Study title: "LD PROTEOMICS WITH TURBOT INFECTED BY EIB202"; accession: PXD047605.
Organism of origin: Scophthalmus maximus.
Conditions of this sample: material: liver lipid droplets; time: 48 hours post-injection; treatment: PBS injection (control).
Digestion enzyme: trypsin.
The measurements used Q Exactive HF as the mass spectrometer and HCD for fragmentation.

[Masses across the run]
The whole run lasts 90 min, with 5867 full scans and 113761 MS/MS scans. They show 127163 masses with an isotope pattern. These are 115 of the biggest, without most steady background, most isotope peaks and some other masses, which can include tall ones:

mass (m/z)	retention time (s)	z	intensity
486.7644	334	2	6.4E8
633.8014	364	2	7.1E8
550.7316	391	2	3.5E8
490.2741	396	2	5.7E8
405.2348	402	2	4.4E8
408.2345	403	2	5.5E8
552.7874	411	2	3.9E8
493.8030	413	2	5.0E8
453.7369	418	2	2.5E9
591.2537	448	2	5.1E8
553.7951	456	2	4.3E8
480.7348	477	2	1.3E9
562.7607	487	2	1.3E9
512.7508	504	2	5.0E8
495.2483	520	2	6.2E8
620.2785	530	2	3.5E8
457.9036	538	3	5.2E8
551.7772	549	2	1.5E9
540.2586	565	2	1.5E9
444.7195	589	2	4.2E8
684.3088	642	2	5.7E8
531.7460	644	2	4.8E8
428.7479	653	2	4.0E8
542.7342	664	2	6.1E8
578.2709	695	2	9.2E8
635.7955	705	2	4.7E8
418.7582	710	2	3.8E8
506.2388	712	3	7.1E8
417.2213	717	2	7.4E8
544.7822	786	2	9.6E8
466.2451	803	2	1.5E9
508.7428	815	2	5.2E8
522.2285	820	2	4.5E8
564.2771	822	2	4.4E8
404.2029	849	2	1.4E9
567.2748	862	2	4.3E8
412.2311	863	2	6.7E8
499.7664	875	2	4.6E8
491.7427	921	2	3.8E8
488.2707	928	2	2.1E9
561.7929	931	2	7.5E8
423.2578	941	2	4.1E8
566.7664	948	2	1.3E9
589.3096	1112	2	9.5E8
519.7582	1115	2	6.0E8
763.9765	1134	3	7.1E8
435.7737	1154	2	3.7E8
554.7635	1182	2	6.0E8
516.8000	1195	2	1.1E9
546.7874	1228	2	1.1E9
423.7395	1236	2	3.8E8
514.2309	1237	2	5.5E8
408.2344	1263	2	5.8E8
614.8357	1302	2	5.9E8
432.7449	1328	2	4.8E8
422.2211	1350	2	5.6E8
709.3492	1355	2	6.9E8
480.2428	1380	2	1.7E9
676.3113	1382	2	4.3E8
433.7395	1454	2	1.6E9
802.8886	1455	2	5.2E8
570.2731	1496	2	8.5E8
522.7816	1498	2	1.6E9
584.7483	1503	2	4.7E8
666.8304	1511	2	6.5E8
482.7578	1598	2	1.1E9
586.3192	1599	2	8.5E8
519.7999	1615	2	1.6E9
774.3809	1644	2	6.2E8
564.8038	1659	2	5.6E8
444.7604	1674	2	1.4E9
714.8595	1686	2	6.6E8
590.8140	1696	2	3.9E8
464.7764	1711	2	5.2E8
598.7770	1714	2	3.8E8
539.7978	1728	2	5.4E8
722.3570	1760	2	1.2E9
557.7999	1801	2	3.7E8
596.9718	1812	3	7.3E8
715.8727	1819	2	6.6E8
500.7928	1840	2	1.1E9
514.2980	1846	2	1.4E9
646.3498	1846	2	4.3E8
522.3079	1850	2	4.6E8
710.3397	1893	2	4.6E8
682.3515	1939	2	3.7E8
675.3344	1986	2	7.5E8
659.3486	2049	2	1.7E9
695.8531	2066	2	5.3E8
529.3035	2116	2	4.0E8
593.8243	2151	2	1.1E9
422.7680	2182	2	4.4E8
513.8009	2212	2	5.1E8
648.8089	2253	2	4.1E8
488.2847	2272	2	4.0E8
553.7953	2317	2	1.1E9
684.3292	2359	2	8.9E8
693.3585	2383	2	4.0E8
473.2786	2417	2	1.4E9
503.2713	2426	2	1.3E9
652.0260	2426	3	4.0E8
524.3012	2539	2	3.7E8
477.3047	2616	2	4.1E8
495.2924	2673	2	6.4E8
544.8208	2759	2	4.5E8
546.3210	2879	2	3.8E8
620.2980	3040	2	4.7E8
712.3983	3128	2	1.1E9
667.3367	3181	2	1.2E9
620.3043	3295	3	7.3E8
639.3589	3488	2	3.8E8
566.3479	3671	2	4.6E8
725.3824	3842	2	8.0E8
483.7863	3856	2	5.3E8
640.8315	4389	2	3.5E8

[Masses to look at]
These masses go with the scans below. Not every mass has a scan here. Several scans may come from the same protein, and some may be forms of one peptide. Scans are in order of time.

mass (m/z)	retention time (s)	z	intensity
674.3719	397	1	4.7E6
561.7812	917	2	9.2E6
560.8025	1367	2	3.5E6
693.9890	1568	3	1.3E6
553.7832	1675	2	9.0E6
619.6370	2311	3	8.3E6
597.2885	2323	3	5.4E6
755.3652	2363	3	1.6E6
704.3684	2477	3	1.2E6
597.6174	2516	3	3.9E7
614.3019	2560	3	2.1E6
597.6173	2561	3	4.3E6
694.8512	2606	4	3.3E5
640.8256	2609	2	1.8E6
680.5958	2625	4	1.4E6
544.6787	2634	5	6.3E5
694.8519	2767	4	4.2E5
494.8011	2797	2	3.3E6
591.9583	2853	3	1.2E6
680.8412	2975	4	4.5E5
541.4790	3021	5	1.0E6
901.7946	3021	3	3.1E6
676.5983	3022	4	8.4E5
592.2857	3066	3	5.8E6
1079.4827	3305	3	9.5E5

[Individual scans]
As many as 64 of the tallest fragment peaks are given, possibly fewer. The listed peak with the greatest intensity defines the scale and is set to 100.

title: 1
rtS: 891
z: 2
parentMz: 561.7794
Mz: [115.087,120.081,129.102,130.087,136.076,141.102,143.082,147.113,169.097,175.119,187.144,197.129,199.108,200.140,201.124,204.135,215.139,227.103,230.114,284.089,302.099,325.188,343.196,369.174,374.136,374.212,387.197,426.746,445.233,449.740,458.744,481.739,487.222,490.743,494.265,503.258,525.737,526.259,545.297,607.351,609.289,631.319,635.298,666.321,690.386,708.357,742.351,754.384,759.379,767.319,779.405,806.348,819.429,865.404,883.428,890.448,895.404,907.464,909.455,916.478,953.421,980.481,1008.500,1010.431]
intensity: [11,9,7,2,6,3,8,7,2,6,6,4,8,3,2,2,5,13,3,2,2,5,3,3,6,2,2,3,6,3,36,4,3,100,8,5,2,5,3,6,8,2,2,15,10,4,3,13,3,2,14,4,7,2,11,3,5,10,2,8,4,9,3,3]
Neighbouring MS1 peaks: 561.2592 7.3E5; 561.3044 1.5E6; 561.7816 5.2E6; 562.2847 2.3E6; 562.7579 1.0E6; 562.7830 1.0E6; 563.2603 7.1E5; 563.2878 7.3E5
Fragment matches: y1 147.113, y4 494.265, y5 607.351, y6 754.384, y7 883.428, y8 980.481, y8(2+) 490.743, y9(2+) 526.259, b2 143.082, b4 369.174, y1-H2O 129.102, y1-NH3 130.087, y6-CH4SO 690.386, y7-CH4SO 819.429, y8-CH4SO 916.478, y8-CH4SO(2+) 458.744, y8-H2O(2+) 481.739, a2 115.087, internal AP-CO 141.102, internal AP 169.097, internal PE-CO 199.108, internal IS 201.124, internal PE 227.103, internal PEM(ox) 374.136, internal PEM(ox)I 487.222
What it could be:
1. AAPEM(ox)ISM(ox)LK: very strong
Likely interfering peptide: ITQLYEQAR, 2+, precursor 561.30. Ions: y1 175.119, b2 215.139, b3 343.196, y3 374.212, y4 503.258, y5 666.321, y6 779.405, y7 907.464

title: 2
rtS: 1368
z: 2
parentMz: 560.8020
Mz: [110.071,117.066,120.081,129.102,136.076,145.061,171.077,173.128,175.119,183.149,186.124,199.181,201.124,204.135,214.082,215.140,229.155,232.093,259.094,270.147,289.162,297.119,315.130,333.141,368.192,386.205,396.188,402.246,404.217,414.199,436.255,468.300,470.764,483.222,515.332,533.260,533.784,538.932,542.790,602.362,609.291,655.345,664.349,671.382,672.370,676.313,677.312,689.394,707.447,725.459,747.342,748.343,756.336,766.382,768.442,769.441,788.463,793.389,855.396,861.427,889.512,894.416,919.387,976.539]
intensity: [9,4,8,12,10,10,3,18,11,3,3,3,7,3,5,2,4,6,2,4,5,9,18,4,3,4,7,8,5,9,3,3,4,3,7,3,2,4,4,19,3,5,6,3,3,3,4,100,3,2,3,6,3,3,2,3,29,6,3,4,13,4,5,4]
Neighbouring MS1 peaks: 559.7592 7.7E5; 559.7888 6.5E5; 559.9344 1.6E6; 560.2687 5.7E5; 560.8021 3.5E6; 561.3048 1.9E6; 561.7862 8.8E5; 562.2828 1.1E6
Fragment matches: y1 175.119, y2 289.162, y3 402.246, y4 515.332, y5 602.362, y6 689.394, y7 788.463, y8 889.512, y9 976.539, b2 145.061, b3 232.093, b4 333.141, y6-H2O 671.382, y6-NH3 672.370, y8-H2O(2+) 436.255, b3-H2O 214.082, b4-H2O 315.130, b5-H2O 414.199, a2 117.066, internal TV-CO 173.128, internal TV 201.124
What it could be:
1. SGSTVSSILNR: very strong

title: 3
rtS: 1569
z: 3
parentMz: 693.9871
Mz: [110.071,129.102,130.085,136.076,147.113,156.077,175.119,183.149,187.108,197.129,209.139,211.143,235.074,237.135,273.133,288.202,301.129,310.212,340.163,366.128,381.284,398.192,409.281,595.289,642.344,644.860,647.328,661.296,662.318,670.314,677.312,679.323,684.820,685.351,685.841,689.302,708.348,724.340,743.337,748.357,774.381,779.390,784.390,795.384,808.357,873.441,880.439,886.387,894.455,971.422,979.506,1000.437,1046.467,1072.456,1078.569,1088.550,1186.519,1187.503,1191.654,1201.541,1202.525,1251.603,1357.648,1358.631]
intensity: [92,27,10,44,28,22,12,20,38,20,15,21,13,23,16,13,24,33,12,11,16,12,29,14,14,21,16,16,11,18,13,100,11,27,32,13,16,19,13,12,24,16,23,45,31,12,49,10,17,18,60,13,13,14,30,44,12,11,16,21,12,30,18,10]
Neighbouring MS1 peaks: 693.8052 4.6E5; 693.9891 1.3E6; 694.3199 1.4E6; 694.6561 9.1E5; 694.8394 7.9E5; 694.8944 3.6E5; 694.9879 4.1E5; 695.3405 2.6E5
Fragment matches: y1 156.077, y6 679.323, y6(2+) 340.163, y7 808.357, y8 971.422, y9 1072.456, y10 1186.519, y13(2+) 743.337, b2 237.135, b6 724.340, b7 795.384, b7(2+) 398.192, b8 894.455, y6-H2O 661.296, a2 209.139, imm H 110.071, imm Y 136.076
What it could be:
1. HVMNLEAVNTYEGTHDIH: very strong

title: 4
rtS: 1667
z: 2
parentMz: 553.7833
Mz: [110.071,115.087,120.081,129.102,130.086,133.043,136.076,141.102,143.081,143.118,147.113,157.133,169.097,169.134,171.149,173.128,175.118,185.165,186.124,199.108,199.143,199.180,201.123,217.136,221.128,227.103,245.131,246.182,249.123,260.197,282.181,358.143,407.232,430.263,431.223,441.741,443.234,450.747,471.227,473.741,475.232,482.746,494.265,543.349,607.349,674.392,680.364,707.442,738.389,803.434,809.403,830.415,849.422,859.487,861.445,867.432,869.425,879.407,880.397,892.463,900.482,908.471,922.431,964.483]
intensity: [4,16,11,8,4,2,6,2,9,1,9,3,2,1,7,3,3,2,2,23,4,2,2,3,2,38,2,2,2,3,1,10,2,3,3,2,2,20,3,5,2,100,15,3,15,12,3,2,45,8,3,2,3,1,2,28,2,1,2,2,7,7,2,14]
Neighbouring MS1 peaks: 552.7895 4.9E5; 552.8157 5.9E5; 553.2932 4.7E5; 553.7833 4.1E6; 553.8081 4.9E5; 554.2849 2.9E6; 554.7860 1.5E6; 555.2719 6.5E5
Relative to scan 1, the neutral mass is about 15.99 Da lighter. The peaks in common include scan 1's b2, y1, y4 and y5. Moved by the same mass, divided by the ion's charge: scan 1's y6 to 738.389, y7 to 867.432, y8 to 964.483, y8(2+) to 482.746.
Fragment matches: y1 147.113, y2 260.197, y3 407.232, y4 494.265, y5 607.349, y6 738.389, y7 867.432, y8 964.483, y8(2+) 482.746, b2 143.081, y1-H2O 129.102, y1-NH3 130.086, y4-CH4SO 430.263, y5-CH4SO 543.349, y6-CH4SO 674.392, y7-CH4SO 803.434, y7-H2O 849.422, y8-CH4SO 900.482, y8-CH4SO(2+) 450.747, y8-H2O(2+) 473.741, a2 115.087, internal AP-CO 141.102, internal AP 169.097, internal IS-CO 173.128, internal PE-CO 199.108, internal IS 201.123, internal MI-CO 217.136, internal PE 227.103, internal MI 245.131, internal PEM 358.143, internal PEMI 471.227
What it could be:
1. AAPEMISM(ox)LK: very strong

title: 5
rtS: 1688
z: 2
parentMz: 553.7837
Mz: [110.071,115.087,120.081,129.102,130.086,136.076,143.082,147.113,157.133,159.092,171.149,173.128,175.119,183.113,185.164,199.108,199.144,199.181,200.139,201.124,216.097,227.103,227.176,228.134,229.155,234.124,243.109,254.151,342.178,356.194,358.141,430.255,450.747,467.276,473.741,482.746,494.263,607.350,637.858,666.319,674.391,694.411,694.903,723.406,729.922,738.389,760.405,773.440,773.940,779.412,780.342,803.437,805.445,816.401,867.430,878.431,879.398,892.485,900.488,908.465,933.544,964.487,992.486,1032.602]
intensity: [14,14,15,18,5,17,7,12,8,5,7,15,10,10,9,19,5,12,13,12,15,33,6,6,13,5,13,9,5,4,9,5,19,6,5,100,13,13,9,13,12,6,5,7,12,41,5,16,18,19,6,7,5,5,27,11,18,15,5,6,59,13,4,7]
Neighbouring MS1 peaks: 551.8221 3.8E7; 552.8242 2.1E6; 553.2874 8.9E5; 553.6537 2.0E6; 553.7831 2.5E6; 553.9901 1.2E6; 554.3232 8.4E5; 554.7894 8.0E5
The same precursor as scan 4 and at about the same time. The peaks in common include scan 4's b2, y1, y4, y5, y6, y7, y8 and y8(2+).
Fragment matches: y1 147.113, y4 494.263, y5 607.350, y6 738.389, y7 867.430, y8 964.487, y8(2+) 482.746, b2 143.082, y1-H2O 129.102, y1-NH3 130.086, y6-CH4SO 674.391, y7-CH4SO 803.437, y8-CH4SO 900.488, y8-CH4SO(2+) 450.747, y8-H2O(2+) 473.741, a2 115.087, internal PEM 358.141
What it could be:
1. AAPEMISM(ox)LK: very strong

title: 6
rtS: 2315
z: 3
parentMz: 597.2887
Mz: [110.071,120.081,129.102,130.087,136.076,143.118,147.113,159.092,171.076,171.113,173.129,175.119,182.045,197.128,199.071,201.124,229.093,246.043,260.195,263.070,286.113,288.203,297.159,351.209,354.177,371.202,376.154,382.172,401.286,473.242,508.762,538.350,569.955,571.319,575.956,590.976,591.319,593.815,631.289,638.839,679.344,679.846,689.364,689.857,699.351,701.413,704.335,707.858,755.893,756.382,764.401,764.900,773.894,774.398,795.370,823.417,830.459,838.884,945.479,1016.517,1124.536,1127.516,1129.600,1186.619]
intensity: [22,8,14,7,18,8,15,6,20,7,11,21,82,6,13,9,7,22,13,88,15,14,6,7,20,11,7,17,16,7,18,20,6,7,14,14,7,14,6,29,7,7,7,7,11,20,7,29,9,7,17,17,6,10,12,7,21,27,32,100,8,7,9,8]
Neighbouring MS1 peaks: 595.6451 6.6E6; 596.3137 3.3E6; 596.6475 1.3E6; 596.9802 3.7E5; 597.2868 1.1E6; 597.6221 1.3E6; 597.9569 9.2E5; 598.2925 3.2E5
Fragment matches: y1 175.119, y2 288.203, y3 401.286, y4 538.350, y5 701.413, y5(2+) 351.209, y6 830.459, y7 945.479, y7(2+) 473.242, y8 1016.517, y8(2+) 508.762, y9 1129.600, y10 1186.619, y10(2+) 593.815, y12(2+) 679.344, y13(2+) 707.858, y14(2+) 764.401, b2 263.070, b3 376.154, y13-NH3(2+) 699.351, y14-NH3(2+) 755.893, b2-CH4SO 199.071, precursor-CH4SO(3+) 575.956, internal LG-CO 143.118, internal LG 171.113, internal GGN 229.093, internal GGNG 286.113, imm H 110.071, imm Y 136.076, y12(2+) 13C 679.846, y14(2+) 13C 764.900
What it could be:
1. DM(ox)LGGNGIADEYHIIR: very strong

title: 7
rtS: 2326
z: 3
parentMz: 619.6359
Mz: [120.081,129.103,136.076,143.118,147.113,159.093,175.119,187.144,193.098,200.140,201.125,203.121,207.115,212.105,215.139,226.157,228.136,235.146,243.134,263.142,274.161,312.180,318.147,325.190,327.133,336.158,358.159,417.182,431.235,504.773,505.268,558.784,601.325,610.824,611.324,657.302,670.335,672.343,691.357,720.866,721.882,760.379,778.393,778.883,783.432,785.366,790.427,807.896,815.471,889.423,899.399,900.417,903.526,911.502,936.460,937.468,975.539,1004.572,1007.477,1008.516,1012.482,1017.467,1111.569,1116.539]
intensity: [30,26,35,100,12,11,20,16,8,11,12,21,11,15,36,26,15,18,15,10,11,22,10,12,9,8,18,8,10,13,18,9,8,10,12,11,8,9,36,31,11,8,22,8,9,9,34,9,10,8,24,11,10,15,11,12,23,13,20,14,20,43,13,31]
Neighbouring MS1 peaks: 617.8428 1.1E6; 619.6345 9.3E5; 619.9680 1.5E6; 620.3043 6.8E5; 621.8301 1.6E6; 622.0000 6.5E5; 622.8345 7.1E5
Fragment matches: y1 175.119, y2 312.180, y5 657.302, y6 785.366, y7 899.399, y8 1012.482, y9 1111.569, y13(2+) 807.896, b2 243.134, b3 358.159, a2 215.139
What it could be:
1. IEDLQM(ox)VLNQTEDHR: strong

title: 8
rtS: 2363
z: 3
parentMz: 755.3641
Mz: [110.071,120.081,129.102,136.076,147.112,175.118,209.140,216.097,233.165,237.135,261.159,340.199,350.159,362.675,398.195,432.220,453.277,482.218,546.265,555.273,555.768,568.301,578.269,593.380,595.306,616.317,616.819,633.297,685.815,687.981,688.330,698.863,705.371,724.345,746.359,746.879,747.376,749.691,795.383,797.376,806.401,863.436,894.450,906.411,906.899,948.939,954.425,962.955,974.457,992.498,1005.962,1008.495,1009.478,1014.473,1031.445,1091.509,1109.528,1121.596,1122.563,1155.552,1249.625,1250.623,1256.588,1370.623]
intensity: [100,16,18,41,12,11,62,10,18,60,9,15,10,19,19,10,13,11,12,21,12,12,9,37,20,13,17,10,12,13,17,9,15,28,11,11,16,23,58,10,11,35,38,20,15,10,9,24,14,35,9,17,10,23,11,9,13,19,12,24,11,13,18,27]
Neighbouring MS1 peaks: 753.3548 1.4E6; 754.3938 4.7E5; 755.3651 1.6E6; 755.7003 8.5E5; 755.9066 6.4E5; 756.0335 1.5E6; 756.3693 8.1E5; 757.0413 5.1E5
Compared with scan 3, the neutral mass is about 184.13 Da heavier. The peaks in common include scan 3's b2, b6, b7, b7(2+) and b8. Moved by the same mass, divided by the ion's charge: scan 3's y1 to 340.199 (y3 here), y6 to 863.436 (y8 here), y6(2+) to 432.220 (y8(2+) here), y7 to 992.498 (y9 here), y8 to 1155.552 (y10 here).
Fragment matches: y3 340.199, y4 453.277, y5 568.301, y6 705.371, y7 806.401, y8 863.436, y8(2+) 432.220, y9 992.498, y10 1155.552, y10(2+) 578.269, y11 1256.588, y12 1370.623, y12(2+) 685.815, y17(2+) 948.939, y18(2+) 1014.473, b2 237.135, b4 482.218, b5 595.306, b6 724.345, b6(2+) 362.675, b7 795.383, b7(2+) 398.195, b8 894.450, b9 1008.495, b10 1109.528, b10(2+) 555.273, b16(2+) 906.411, b17(2+) 962.955, y9-H2O 974.457, y18-NH3(2+) 1005.962, b3-H2O 350.159, b10-H2O 1091.509, b10-H2O(2+) 546.265, b17-NH3(2+) 954.425, a2 209.140, precursor-NH3(3+) 749.691, internal NT 216.097, imm H 110.071, imm Y 136.076
What it could be:
1. HVMNLEAVNTYEGTHDIHAL: very strong

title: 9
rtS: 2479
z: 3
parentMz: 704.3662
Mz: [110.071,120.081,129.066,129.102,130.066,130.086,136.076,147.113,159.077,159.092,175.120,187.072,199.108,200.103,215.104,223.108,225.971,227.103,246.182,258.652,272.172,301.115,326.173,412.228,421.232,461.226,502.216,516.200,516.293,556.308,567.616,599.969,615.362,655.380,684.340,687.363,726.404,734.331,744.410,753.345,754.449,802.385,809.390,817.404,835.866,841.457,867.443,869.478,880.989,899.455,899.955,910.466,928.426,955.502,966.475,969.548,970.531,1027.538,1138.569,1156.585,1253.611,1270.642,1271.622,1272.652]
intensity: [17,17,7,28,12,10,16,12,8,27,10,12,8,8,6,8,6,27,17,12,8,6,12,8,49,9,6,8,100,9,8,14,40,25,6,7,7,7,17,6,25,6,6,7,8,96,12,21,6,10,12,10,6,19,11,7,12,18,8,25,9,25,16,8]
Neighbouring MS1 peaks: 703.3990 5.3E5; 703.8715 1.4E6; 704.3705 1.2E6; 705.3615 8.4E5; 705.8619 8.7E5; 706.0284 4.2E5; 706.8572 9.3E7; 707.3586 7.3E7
Fragment matches: y1 175.120, y2 272.172, y4 516.293, y4(2+) 258.652, y5 615.362, y6 744.410, y7 841.457, y7(2+) 421.232, y8 955.502, y16(2+) 899.455, y16(3+) 599.969, b5 556.308, b6 655.380, b7 754.449, b8 869.478, b9 970.531, b10 1027.538, b11 1156.585, b12 1270.642, b13(2+) 684.340, y6-H2O 726.404, y7-H2O(2+) 412.228, b11-H2O 1138.569, b12-NH3 1253.611, internal TG 159.077, internal GE 187.072, internal PE-CO 199.108, internal VD 215.104, internal PE 227.103, internal GEN 301.115, internal PEV 326.173, imm F 120.081, y16(2+) 13C 899.955
What it could be:
1. KANIEVVDTGENPEVPFPR: very strong

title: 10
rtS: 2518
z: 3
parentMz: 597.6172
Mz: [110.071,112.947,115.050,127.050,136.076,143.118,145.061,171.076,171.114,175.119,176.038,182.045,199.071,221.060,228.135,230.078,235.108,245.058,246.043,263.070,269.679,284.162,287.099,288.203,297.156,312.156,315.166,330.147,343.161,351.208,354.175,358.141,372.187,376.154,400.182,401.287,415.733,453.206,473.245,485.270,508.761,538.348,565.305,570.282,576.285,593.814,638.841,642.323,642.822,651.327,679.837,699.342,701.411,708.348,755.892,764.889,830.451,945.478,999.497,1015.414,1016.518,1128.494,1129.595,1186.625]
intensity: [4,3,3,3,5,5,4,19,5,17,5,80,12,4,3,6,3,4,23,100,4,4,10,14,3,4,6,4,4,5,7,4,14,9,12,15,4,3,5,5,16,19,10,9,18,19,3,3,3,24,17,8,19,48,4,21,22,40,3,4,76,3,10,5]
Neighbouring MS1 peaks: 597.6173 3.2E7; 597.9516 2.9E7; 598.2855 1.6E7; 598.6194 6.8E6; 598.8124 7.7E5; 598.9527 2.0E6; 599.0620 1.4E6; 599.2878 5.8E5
Compared with scan 6, this peptide measures about 0.99 Da heavier. The peaks in common include scan 6's y6, y7, y7(2+), y8, y8(2+), y9, y10 and y10(2+). Moved by the same mass, divided by the ion's charge: that scan's y12(2+) to 679.837, y13(2+) to 708.348, y14(2+) to 764.889.
Fragment matches: y1 175.119, y2 288.203, y3 401.287, y4 538.348, y4(2+) 269.679, y5 701.411, y5(2+) 351.208, y6 830.451, y6(2+) 415.733, y7 945.478, y7(2+) 473.245, y8 1016.518, y8(2+) 508.761, y9 1129.595, y9(2+) 565.305, y10 1186.625, y10(2+) 593.814, y11(2+) 651.327, y12(2+) 679.837, y13(2+) 708.348, y14(2+) 764.889, b2 263.070, b3 376.154, y8-NH3 999.497, y11-H2O(2+) 642.323, y11-NH3(2+) 642.822, y13-H2O(2+) 699.342, y14-H2O(2+) 755.892, b2-CH4SO 199.071, b2-H2O 245.058, b3-CH4SO 312.156, b3-H2O 358.141, precursor-CH4SO(3+) 576.285, internal GG 115.050, internal LG-CO 143.118, internal LG 171.114, internal LGG 228.135, internal GGN(deam) 230.078, internal GGN(deam)G 287.099, internal LGGN(deam) 343.161, imm H 110.071, imm Y 136.076
What it could be:
1. DM(ox)LGGN(deam)GIADEYHIIR: very strong

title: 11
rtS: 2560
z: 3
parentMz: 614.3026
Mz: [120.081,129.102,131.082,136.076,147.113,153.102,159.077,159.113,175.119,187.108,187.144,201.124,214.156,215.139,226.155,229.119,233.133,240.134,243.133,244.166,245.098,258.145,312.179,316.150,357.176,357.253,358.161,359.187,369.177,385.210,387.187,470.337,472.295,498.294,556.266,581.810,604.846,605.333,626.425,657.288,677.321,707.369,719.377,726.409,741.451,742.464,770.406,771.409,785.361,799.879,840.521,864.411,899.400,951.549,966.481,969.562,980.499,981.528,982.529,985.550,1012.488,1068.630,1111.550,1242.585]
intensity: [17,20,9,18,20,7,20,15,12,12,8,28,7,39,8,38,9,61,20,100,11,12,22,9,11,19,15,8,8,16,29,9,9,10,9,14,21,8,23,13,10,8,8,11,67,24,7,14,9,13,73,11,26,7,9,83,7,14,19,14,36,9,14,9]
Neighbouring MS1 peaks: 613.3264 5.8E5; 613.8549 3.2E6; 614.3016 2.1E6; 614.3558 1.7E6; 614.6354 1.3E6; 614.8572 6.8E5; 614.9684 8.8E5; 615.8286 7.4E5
Compared with scan 7, this peptide measures about 16.00 Da lighter. Recurring here: scan 7's b3, y1, y2, y5, y6, y7, y8 and y9. Shifted by that mass, divided by the ion's charge: that scan's y13(2+) to 799.879.
Fragment matches: y1 175.119, y2 312.179, y5 657.288, y6 785.361, y7 899.400, y8 1012.488, y9 1111.550, y10 1242.585, y13(2+) 799.879, y14(2+) 864.411, b2 243.133, b3 358.161, y11-NH3(2+) 677.321, a2 215.139
What it could be:
1. IEDLQMVLNQTEDHR: very strong

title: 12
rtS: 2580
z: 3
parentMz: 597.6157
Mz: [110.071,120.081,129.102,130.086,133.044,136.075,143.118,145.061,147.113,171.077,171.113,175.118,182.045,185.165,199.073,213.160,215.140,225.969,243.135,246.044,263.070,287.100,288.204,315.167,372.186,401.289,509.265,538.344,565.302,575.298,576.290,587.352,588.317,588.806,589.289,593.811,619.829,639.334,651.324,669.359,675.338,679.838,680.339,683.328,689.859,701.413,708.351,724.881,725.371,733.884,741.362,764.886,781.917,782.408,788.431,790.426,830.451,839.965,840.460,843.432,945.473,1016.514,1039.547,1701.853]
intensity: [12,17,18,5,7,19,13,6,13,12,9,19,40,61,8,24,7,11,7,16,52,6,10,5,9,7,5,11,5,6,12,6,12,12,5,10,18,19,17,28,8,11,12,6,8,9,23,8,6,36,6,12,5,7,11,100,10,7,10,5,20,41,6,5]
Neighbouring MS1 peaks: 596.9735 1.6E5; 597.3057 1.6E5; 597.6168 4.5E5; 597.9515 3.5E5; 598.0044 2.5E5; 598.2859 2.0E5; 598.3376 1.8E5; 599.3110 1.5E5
Same precursor as scan 10. The peaks in common include scan 10's y7, y8, y9(2+), y10(2+), y11(2+), y12(2+), y13(2+) and y14(2+).
Fragment matches: y1 175.118, y2 288.204, y3 401.289, y4 538.344, y5 701.413, y6 830.451, y7 945.473, y8 1016.514, y9(2+) 565.302, y10(2+) 593.811, y11(2+) 651.324, y12(2+) 679.838, y13(2+) 708.351, y14(2+) 764.886, b2 263.070, b2-CH4SO 199.073, internal GGN(deam)G 287.100, imm H 110.071, imm Y 136.075, y12(2+) 13C 680.339
What it could be:
1. DM(ox)LGGN(deam)GIADEYHIIR: very strong

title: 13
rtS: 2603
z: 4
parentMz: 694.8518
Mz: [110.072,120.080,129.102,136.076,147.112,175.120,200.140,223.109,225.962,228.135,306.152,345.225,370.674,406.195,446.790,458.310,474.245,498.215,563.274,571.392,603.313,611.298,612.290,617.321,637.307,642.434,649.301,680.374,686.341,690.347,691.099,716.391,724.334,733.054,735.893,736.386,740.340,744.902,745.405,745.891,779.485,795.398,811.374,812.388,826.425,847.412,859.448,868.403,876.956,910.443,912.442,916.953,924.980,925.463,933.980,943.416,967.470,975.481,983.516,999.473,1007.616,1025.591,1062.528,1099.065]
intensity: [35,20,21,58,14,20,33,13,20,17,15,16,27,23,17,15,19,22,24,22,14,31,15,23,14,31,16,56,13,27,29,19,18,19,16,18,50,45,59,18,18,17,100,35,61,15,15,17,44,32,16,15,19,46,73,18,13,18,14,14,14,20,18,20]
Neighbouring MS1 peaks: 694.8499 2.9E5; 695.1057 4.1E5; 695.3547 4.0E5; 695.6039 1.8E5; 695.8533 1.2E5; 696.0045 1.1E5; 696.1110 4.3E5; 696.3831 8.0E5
Fragment matches: y1 175.120, y3 345.225, y4 458.310, y5 571.392, y6 642.434, y7 779.485, y8(2+) 446.790, y9 1007.616, y12(2+) 680.374, y13(2+) 744.902, y14(2+) 826.425, y15(2+) 876.956, y16(2+) 933.980, y17(2+) 983.516, y22(3+) 847.412, b4 498.215, b5 611.298, b5(2+) 306.152, b6 740.340, b6(2+) 370.674, b7 811.374, b7(2+) 406.195, b8 910.443, b10(2+) 563.274, b17(2+) 999.473, y13-H2O(2+) 735.893, y13-NH3(2+) 736.386, y16-H2O(2+) 924.980, y16-NH3(2+) 925.463, precursor-H2O(4+) 690.347, internal NL-CO 200.140, internal NL 228.135, imm H 110.072, imm Y 136.076, y13(2+) 13C 745.405
What it could be:
1. HVM(ox)NLEAVNTYEGTH(cam)DIHALILGR: moderate

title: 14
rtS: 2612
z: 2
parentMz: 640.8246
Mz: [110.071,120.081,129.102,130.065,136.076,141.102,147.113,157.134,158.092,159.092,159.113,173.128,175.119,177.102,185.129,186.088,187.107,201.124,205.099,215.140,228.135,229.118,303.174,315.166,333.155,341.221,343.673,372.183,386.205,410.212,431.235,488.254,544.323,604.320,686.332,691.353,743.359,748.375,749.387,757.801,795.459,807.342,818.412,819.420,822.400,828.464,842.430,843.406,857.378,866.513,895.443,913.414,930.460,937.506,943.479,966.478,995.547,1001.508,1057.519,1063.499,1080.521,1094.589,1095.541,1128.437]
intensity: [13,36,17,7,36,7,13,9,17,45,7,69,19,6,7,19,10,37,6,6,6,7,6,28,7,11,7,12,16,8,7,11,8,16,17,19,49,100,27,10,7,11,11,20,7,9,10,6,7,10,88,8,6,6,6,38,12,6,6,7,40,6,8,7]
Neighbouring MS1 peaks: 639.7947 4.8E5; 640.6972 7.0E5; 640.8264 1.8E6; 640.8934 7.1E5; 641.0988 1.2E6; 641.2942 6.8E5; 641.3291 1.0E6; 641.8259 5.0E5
Fragment matches: y1 175.119, y5 604.320, y6 691.353, y7 748.375, y8 895.443, y9 966.478, y10 1080.521, b2 201.124, b3 315.166, b4 386.205, y1-NH3 158.092, y10-NH3 1063.499, a2 173.128, internal SV-CO 159.113, internal FG-CO 177.102, internal NA 186.088, internal SV 187.107, internal FG 205.099, internal LN 228.135, internal NAF 333.155, imm F 120.081, imm W 159.092
What it could be:
1. SLNAFGSGWSVR: very strong

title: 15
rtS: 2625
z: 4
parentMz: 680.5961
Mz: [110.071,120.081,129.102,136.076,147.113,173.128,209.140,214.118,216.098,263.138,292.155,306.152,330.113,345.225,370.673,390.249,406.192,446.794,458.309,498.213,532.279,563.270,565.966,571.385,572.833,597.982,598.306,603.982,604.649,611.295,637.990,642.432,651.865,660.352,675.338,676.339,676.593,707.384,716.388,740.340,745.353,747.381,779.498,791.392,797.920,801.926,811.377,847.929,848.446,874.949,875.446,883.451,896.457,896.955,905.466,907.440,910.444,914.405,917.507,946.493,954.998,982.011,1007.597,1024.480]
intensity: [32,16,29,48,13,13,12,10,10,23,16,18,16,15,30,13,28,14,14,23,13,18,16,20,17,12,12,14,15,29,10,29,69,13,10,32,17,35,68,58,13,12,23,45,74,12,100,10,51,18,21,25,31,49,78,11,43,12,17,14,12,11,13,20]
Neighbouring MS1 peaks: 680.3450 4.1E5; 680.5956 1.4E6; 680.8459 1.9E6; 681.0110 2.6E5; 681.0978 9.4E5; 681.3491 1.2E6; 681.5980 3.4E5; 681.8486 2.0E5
Fragment matches: y3 345.225, y4 458.309, y6 642.432, y7 779.498, y7(2+) 390.249, y8(2+) 446.794, y9 1007.597, y10(2+) 572.833, y12(2+) 651.865, y13(2+) 716.388, y14(2+) 797.920, y14(3+) 532.279, y15(2+) 848.446, y15(3+) 565.966, y16(2+) 905.466, y16(3+) 603.982, y17(2+) 954.998, b4 498.213, b5 611.295, b5(2+) 306.152, b6 740.340, b6(2+) 370.673, b7 811.377, b7(2+) 406.192, b8 910.444, b9 1024.480, b10(2+) 563.270, b16(2+) 914.405, y13-H2O(2+) 707.384, y16-H2O(2+) 896.457, y16-NH3(2+) 896.955, y17-NH3(2+) 946.493, y18-NH3(2+) 982.011, b7-CH4SO 747.381, a2 209.140, precursor-NH3(4+) 676.339, internal VN 214.118, internal NT 216.098, imm H 110.071, imm Y 136.076, precursor-NH3(4+) 13C 676.593
What it could be:
1. HVM(ox)NLEAVNTYEGTHDIHALILGR: very strong

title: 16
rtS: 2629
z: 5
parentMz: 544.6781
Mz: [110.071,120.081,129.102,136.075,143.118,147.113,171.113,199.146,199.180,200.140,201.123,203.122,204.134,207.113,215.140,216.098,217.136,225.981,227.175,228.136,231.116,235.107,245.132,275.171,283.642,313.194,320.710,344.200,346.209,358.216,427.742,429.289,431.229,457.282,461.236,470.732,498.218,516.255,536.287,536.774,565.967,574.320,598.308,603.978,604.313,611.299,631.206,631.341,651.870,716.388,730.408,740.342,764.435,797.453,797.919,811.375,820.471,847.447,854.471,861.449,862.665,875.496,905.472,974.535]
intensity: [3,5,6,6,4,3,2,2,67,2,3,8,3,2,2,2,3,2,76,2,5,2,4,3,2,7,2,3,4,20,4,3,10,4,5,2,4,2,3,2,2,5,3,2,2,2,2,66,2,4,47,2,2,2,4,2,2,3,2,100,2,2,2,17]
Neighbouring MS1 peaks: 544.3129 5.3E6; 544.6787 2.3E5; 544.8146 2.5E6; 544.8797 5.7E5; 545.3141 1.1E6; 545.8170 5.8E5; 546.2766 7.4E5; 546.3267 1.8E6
The same neutral mass as scan 15, in a different charge state and at about the same time. Shared peaks include scan 15's b6, b7, y12(2+), y13(2+), y14(2+), y15(3+), y16(2+) and y16(3+).
Fragment matches: y12(2+) 651.870, y13(2+) 716.388, y14(2+) 797.919, y15(3+) 565.967, y16(2+) 905.472, y16(3+) 603.978, y23(3+) 861.449, b4 498.218, b5 611.299, b6 740.342, b7 811.375, imm H 110.071, imm Y 136.075, y16(3+) 13C 604.313
What it could be:
1. HVM(ox)NLEAVNTYEGTHDIHALILGR: strong

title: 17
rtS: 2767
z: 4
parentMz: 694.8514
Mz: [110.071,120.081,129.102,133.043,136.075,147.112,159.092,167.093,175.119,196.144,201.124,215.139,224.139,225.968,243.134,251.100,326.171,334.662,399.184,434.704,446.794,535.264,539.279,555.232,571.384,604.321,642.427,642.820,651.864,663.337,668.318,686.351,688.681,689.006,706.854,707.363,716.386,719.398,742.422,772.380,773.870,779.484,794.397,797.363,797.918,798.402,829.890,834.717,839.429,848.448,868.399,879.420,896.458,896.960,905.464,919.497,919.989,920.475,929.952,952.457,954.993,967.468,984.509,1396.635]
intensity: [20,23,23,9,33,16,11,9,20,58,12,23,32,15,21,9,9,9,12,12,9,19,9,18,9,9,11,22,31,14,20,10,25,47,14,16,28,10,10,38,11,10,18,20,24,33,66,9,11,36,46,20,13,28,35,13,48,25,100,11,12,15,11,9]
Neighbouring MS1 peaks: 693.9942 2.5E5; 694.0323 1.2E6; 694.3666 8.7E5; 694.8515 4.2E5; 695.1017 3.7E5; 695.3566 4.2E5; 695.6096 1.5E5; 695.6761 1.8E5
Fragment matches: y1 175.119, y5 571.384, y6 642.427, y7 779.484, y8(2+) 446.794, y12(2+) 651.864, y13(2+) 716.386, y14(2+) 797.918, y15(2+) 848.448, y16(2+) 905.464, y17(2+) 954.993, b4 555.232, b5 668.318, b5(2+) 334.662, b6 797.363, b6(2+) 399.184, b7 868.399, b7(2+) 434.704, b8 967.468, y15-H2O(2+) 839.429, y16-H2O(2+) 896.458, y16-NH3(2+) 896.960, b5-CH4SO 604.321, a1 167.093, imm H 110.071, imm Y 136.075
What it could be:
1. H(cam)VM(ox)NLEAVNTYEGTHDIHALILGR: very weak
2. (cam)-HVM(ox)NLEAVNTYEGTHDIHALILGR: very weak

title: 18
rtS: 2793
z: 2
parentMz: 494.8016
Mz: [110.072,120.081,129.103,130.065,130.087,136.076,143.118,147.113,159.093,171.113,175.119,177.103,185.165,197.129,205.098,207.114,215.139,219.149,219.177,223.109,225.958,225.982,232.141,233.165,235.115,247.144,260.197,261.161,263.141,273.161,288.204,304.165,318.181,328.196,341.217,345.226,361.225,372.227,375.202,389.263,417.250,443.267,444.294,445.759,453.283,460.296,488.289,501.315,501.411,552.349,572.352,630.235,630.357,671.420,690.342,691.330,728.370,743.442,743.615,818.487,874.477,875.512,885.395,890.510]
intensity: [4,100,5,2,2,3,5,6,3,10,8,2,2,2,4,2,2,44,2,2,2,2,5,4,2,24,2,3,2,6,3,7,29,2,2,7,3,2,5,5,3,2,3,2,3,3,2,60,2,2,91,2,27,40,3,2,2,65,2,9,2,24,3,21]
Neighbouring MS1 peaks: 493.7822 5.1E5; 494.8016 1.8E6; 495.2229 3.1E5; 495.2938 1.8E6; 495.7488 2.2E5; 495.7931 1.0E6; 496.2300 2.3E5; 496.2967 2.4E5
Fragment matches: y1 175.119, y2 232.141, y3 345.226, y4 444.294, y5 501.315, y6 572.352, y7 671.420, y8 818.487, y9 875.512, b2 171.113, b3 318.181, b4 417.250, b5 488.289, y3-NH3 328.196, a2 143.118, internal GF-CO 177.103, internal GF 205.098, internal FV-CO 219.149, internal FV 247.144, internal GFV 304.165, internal AGVI 341.217, internal GFVA 375.202, imm F 120.081
What it could be:
1. LGFVAGVIGR: very strong

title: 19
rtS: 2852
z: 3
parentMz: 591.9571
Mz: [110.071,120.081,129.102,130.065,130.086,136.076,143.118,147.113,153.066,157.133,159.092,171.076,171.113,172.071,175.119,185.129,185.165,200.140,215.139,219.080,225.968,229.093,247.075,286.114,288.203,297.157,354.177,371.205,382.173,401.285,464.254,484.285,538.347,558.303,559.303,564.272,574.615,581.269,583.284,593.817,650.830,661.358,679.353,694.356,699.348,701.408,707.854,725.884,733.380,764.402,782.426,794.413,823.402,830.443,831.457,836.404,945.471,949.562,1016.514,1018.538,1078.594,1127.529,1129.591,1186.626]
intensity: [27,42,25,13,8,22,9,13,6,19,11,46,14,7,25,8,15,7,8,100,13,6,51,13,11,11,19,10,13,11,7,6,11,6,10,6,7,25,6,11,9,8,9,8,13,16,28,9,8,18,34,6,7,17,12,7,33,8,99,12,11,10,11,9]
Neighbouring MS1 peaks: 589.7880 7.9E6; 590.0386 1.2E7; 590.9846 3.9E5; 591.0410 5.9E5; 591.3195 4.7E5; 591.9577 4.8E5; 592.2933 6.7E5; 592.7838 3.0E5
Against scan 6, this peptide measures about 15.99 Da lighter. The peaks in common include that scan's y7, y8, y9, y10, y10(2+), y12(2+), y13(2+) and y14(2+). Shifted by that mass: that scan's b2 to 247.075.
Fragment matches: y1 175.119, y2 288.203, y3 401.285, y4 538.347, y5 701.408, y6 830.443, y7 945.471, y8 1016.514, y9 1129.591, y10 1186.626, y10(2+) 593.817, y11(2+) 650.830, y12(2+) 679.353, y13(2+) 707.854, y14(2+) 764.402, b2 247.075, y13-NH3(2+) 699.348, a2 219.080, internal LG-CO 143.118, internal IA-CO 157.133, internal LG 171.113, internal GN 172.071, internal IA 185.129, internal GGN 229.093, internal GGNG 286.114, imm H 110.071, imm Y 136.076
What it could be:
1. DMLGGNGIADEYHIIR: very strong

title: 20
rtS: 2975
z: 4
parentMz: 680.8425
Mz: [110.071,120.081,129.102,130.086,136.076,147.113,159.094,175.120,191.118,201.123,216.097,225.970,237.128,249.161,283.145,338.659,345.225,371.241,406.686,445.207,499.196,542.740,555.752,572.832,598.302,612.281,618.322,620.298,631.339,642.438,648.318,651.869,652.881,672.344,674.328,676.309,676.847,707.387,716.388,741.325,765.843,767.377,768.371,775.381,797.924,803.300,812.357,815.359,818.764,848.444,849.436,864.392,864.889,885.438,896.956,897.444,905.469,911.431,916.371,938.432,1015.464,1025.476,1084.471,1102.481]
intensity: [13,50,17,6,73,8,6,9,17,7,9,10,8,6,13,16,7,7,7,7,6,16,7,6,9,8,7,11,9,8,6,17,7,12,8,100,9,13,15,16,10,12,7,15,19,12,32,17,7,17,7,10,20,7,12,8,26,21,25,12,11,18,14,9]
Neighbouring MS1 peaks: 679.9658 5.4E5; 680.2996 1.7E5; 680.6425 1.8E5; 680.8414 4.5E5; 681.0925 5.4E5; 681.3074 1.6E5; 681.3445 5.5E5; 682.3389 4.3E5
Against scan 15, this peptide measures about 0.99 Da heavier. Shared peaks include scan 15's y3, y6, y10(2+), y12(2+), y13(2+), y14(2+), y15(2+) and y16(2+). Shifted by that mass, divided by the ion's charge: scan 15's b4 to 499.196, b5 to 612.281, b6 to 741.325, b7 to 812.357, b7(2+) to 406.686.
Fragment matches: y1 175.120, y3 345.225, y6 642.438, y10(2+) 572.832, y12(2+) 651.869, y13(2+) 716.388, y14(2+) 797.924, y15(2+) 848.444, y16(2+) 905.469, b4 499.196, b5 612.281, b6 741.325, b7 812.357, b7(2+) 406.686, b8 911.431, b9 1025.476, y13-H2O(2+) 707.387, y16-NH3(2+) 896.956, imm H 110.071, imm Y 136.076
What it could be:
1. HVM(ox)N(deam)LEAVNTYEGTHDIHALILGR: strong

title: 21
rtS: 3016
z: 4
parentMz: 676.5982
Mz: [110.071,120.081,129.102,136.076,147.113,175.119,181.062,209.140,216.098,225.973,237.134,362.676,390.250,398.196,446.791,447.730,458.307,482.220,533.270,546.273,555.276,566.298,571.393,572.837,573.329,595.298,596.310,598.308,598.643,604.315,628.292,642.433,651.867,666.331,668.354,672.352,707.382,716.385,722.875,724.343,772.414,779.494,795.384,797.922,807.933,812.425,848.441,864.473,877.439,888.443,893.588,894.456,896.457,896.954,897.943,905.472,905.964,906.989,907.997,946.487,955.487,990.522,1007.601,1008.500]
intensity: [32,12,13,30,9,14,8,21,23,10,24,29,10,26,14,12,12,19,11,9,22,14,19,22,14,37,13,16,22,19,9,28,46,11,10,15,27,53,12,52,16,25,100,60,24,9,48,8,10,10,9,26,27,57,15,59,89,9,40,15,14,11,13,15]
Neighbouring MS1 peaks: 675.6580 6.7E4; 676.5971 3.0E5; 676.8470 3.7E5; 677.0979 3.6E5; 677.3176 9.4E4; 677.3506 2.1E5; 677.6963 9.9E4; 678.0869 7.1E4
Compared with scan 16, the neutral mass is about 15.99 Da lighter. Recurring here: scan 16's y12(2+), y13(2+), y14(2+) and y16(2+). Moved by the same mass: that scan's b4 to 482.220, b5 to 595.298, b6 to 724.343, b7 to 795.384.
Fragment matches: y1 175.119, y4 458.307, y5 571.393, y6 642.433, y7 779.494, y7(2+) 390.250, y8(2+) 446.791, y9 1007.601, y10(2+) 572.837, y12(2+) 651.867, y13(2+) 716.385, y14(2+) 797.922, y15(2+) 848.441, y16(2+) 905.472, y18(2+) 990.522, b2 237.134, b4 482.220, b5 595.298, b6 724.343, b6(2+) 362.676, b7 795.384, b7(2+) 398.196, b8 894.456, b8(2+) 447.730, b9 1008.500, b10(2+) 555.276, y13-H2O(2+) 707.382, y16-H2O(2+) 896.457, y16-NH3(2+) 896.954, y17-NH3(2+) 946.487, b8-NH3 877.439, b10-H2O(2+) 546.273, b11-NH3(2+) 628.292, a2 209.140, precursor-NH3(4+) 672.352, internal NT 216.098, imm H 110.071, imm Y 136.076
What it could be:
1. HVMNLEAVNTYEGTHDIHALILGR: very strong

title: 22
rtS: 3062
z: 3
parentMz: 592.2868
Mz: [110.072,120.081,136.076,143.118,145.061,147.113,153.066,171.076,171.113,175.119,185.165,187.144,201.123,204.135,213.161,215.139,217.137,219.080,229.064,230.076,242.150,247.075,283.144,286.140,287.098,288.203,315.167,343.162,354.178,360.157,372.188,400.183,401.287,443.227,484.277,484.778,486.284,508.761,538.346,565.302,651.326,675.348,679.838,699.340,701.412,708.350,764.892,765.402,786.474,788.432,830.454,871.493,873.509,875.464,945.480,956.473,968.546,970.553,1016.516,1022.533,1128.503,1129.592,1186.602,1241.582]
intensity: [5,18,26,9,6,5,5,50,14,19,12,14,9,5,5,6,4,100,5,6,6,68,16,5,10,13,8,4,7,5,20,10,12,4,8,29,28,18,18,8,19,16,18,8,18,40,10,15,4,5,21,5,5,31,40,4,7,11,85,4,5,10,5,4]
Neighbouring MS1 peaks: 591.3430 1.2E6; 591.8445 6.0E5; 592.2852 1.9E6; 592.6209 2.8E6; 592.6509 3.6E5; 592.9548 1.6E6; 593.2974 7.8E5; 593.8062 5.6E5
Relative to scan 19, the neutral mass is about 0.99 Da heavier. Shared peaks include that scan's y2, y3, y4, y5, y6, y7, y8 and y9. Shifted by that mass, divided by the ion's charge: scan 19's y11(2+) to 651.326, y12(2+) to 679.838, y13(2+) to 708.350, y14(2+) to 764.892.
Fragment matches: y1 175.119, y2 288.203, y3 401.287, y4 538.346, y5 701.412, y6 830.454, y7 945.480, y8 1016.516, y8(2+) 508.761, y9 1129.592, y9(2+) 565.302, y11(2+) 651.326, y12(2+) 679.838, y13(2+) 708.350, y14(2+) 764.892, b2 247.075, b3 360.157, y13-H2O(2+) 699.340, b2-H2O 229.064, a2 219.080, internal LG-CO 143.118, internal LG 171.113, internal GGN(deam) 230.076, internal GIA 242.150, internal N(deam)GI 286.140, internal GGN(deam)G 287.098, internal LGGN(deam) 343.162, imm H 110.072, imm Y 136.076
What it could be:
1. DMLGGN(deam)GIADEYHIIR: strong

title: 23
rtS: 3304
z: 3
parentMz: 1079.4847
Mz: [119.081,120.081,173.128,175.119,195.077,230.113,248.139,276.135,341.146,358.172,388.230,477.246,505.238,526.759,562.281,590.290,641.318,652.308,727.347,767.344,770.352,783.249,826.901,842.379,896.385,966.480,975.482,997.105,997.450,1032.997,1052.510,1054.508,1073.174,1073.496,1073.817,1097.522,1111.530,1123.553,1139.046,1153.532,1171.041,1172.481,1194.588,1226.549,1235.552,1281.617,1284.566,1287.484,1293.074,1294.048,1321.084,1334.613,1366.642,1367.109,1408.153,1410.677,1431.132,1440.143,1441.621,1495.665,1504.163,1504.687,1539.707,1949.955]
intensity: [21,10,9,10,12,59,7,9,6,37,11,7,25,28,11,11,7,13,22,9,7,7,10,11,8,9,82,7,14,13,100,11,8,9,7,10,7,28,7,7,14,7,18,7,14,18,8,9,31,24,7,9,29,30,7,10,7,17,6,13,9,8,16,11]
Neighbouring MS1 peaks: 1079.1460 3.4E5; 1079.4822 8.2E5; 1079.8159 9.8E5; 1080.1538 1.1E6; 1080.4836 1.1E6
Fragment matches: y1 175.119, y3 388.230, y5 590.290, y6 727.347, y7 842.379, y9 1052.510, y9(2+) 526.759, y10 1123.553, y10(2+) 562.281, y11 1194.588, y12 1281.617, y12(2+) 641.318, y13 1410.677, y14 1539.707, y14(2+) 770.352, y15(2+) 826.901, y18 1949.955, y18(2+) 975.482, y19(2+) 1032.997, y20(2+) 1097.522, y21(2+) 1171.041, y22(2+) 1235.552, y23(2+) 1293.074, y25(2+) 1440.143, y26(2+) 1504.163, b2 230.113, b3 358.172, b4 505.238, b5 652.308, b6 767.344, b7 896.385, b10 1287.484, y18-H2O(2+) 966.480, y22-H2O(2+) 1226.549, y23-NH3(2+) 1284.566, y25-H2O(2+) 1431.132, y26-NH3(2+) 1495.665, b3-NH3 341.146, a4 477.246, precursor-H2O(3+) 1073.496, precursor-NH3(3+) 1073.817, internal QF-CO 248.139, internal QF 276.135, imm F 120.081
What it could be:
1. TQQFFDEM(ox)EDPSLLEESAAPLDHSDVNR: very strong

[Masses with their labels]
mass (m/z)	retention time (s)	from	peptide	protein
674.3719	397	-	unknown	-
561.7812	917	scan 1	AAPEM(ox)ISM(ox)LK	gcdhb
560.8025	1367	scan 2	SGSTVSSILNR	V-type proton ATPase subunit a (A0A2U9CTP9)
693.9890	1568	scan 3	HVMNLEAVNTYEGTHDIH	gcdhb
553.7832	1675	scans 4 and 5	AAPEMISM(ox)LK	gcdhb
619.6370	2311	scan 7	IEDLQM(ox)VLNQTEDHR	V-type proton ATPase subunit a (A0A2U9CTP9)
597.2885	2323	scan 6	DM(ox)LGGNGIADEYHIIR	gcdhb
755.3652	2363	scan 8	HVMNLEAVNTYEGTHDIHAL	gcdhb
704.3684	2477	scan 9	KANIEVVDTGENPEVPFPR	V-type proton ATPase subunit a (A0A2U9CTP9)
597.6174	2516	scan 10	DM(ox)LGGN(deam)GIADEYHIIR	gcdhb
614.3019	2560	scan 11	IEDLQMVLNQTEDHR	V-type proton ATPase subunit a (A0A2U9CTP9)
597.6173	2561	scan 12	DM(ox)LGGN(deam)GIADEYHIIR	gcdhb
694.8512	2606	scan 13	HVM(ox)NLEAVNTYEGTH(cam)DIHALILGR (uncertain)	gcdhb, if the peptide is right
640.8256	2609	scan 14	SLNAFGSGWSVR	V-type proton ATPase subunit a (A0A2U9CTP9)
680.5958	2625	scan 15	HVM(ox)NLEAVNTYEGTHDIHALILGR	gcdhb
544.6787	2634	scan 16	HVM(ox)NLEAVNTYEGTHDIHALILGR	gcdhb
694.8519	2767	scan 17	H(cam)VM(ox)NLEAVNTYEGTHDIHALILGR (only a guess)	gcdhb, if the peptide is right
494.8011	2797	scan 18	LGFVAGVIGR	V-type proton ATPase subunit a (A0A2U9CTP9)
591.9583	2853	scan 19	DMLGGNGIADEYHIIR	gcdhb
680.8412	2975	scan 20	HVM(ox)N(deam)LEAVNTYEGTHDIHALILGR	gcdhb
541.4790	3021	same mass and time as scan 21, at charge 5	HVMNLEAVNTYEGTHDIHALILGR	gcdhb
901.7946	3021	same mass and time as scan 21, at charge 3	HVMNLEAVNTYEGTHDIHALILGR	gcdhb
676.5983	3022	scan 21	HVMNLEAVNTYEGTHDIHALILGR	gcdhb
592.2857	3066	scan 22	DMLGGN(deam)GIADEYHIIR	gcdhb
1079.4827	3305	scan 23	TQQFFDEM(ox)EDPSLLEESAAPLDHSDVNR	V-type proton ATPase subunit a (A0A2U9CTP9)

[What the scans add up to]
- Scans 1, 3, 4, 5, 6, 8, 10, 12, 15, 16, 19, 20, 21 and 22: 5 peptides of Glutaryl-CoA dehydrogenase, mitochondrial (gcdhb, A0A8D3BZB0). These scans cover residues 349-358 and 374-413 of its 425 residues. Scans 13 and 17 may belong here too.
- Scans 2, 7, 9, 11, 14, 18 and 23: 6 peptides of V-type proton ATPase subunit a (SMAX5B_008603, A0A2U9CTP9). These scans cover residues 145-163, 206-233, 239-248, 336-350, 415-425 and 542-553 of its 921 residues.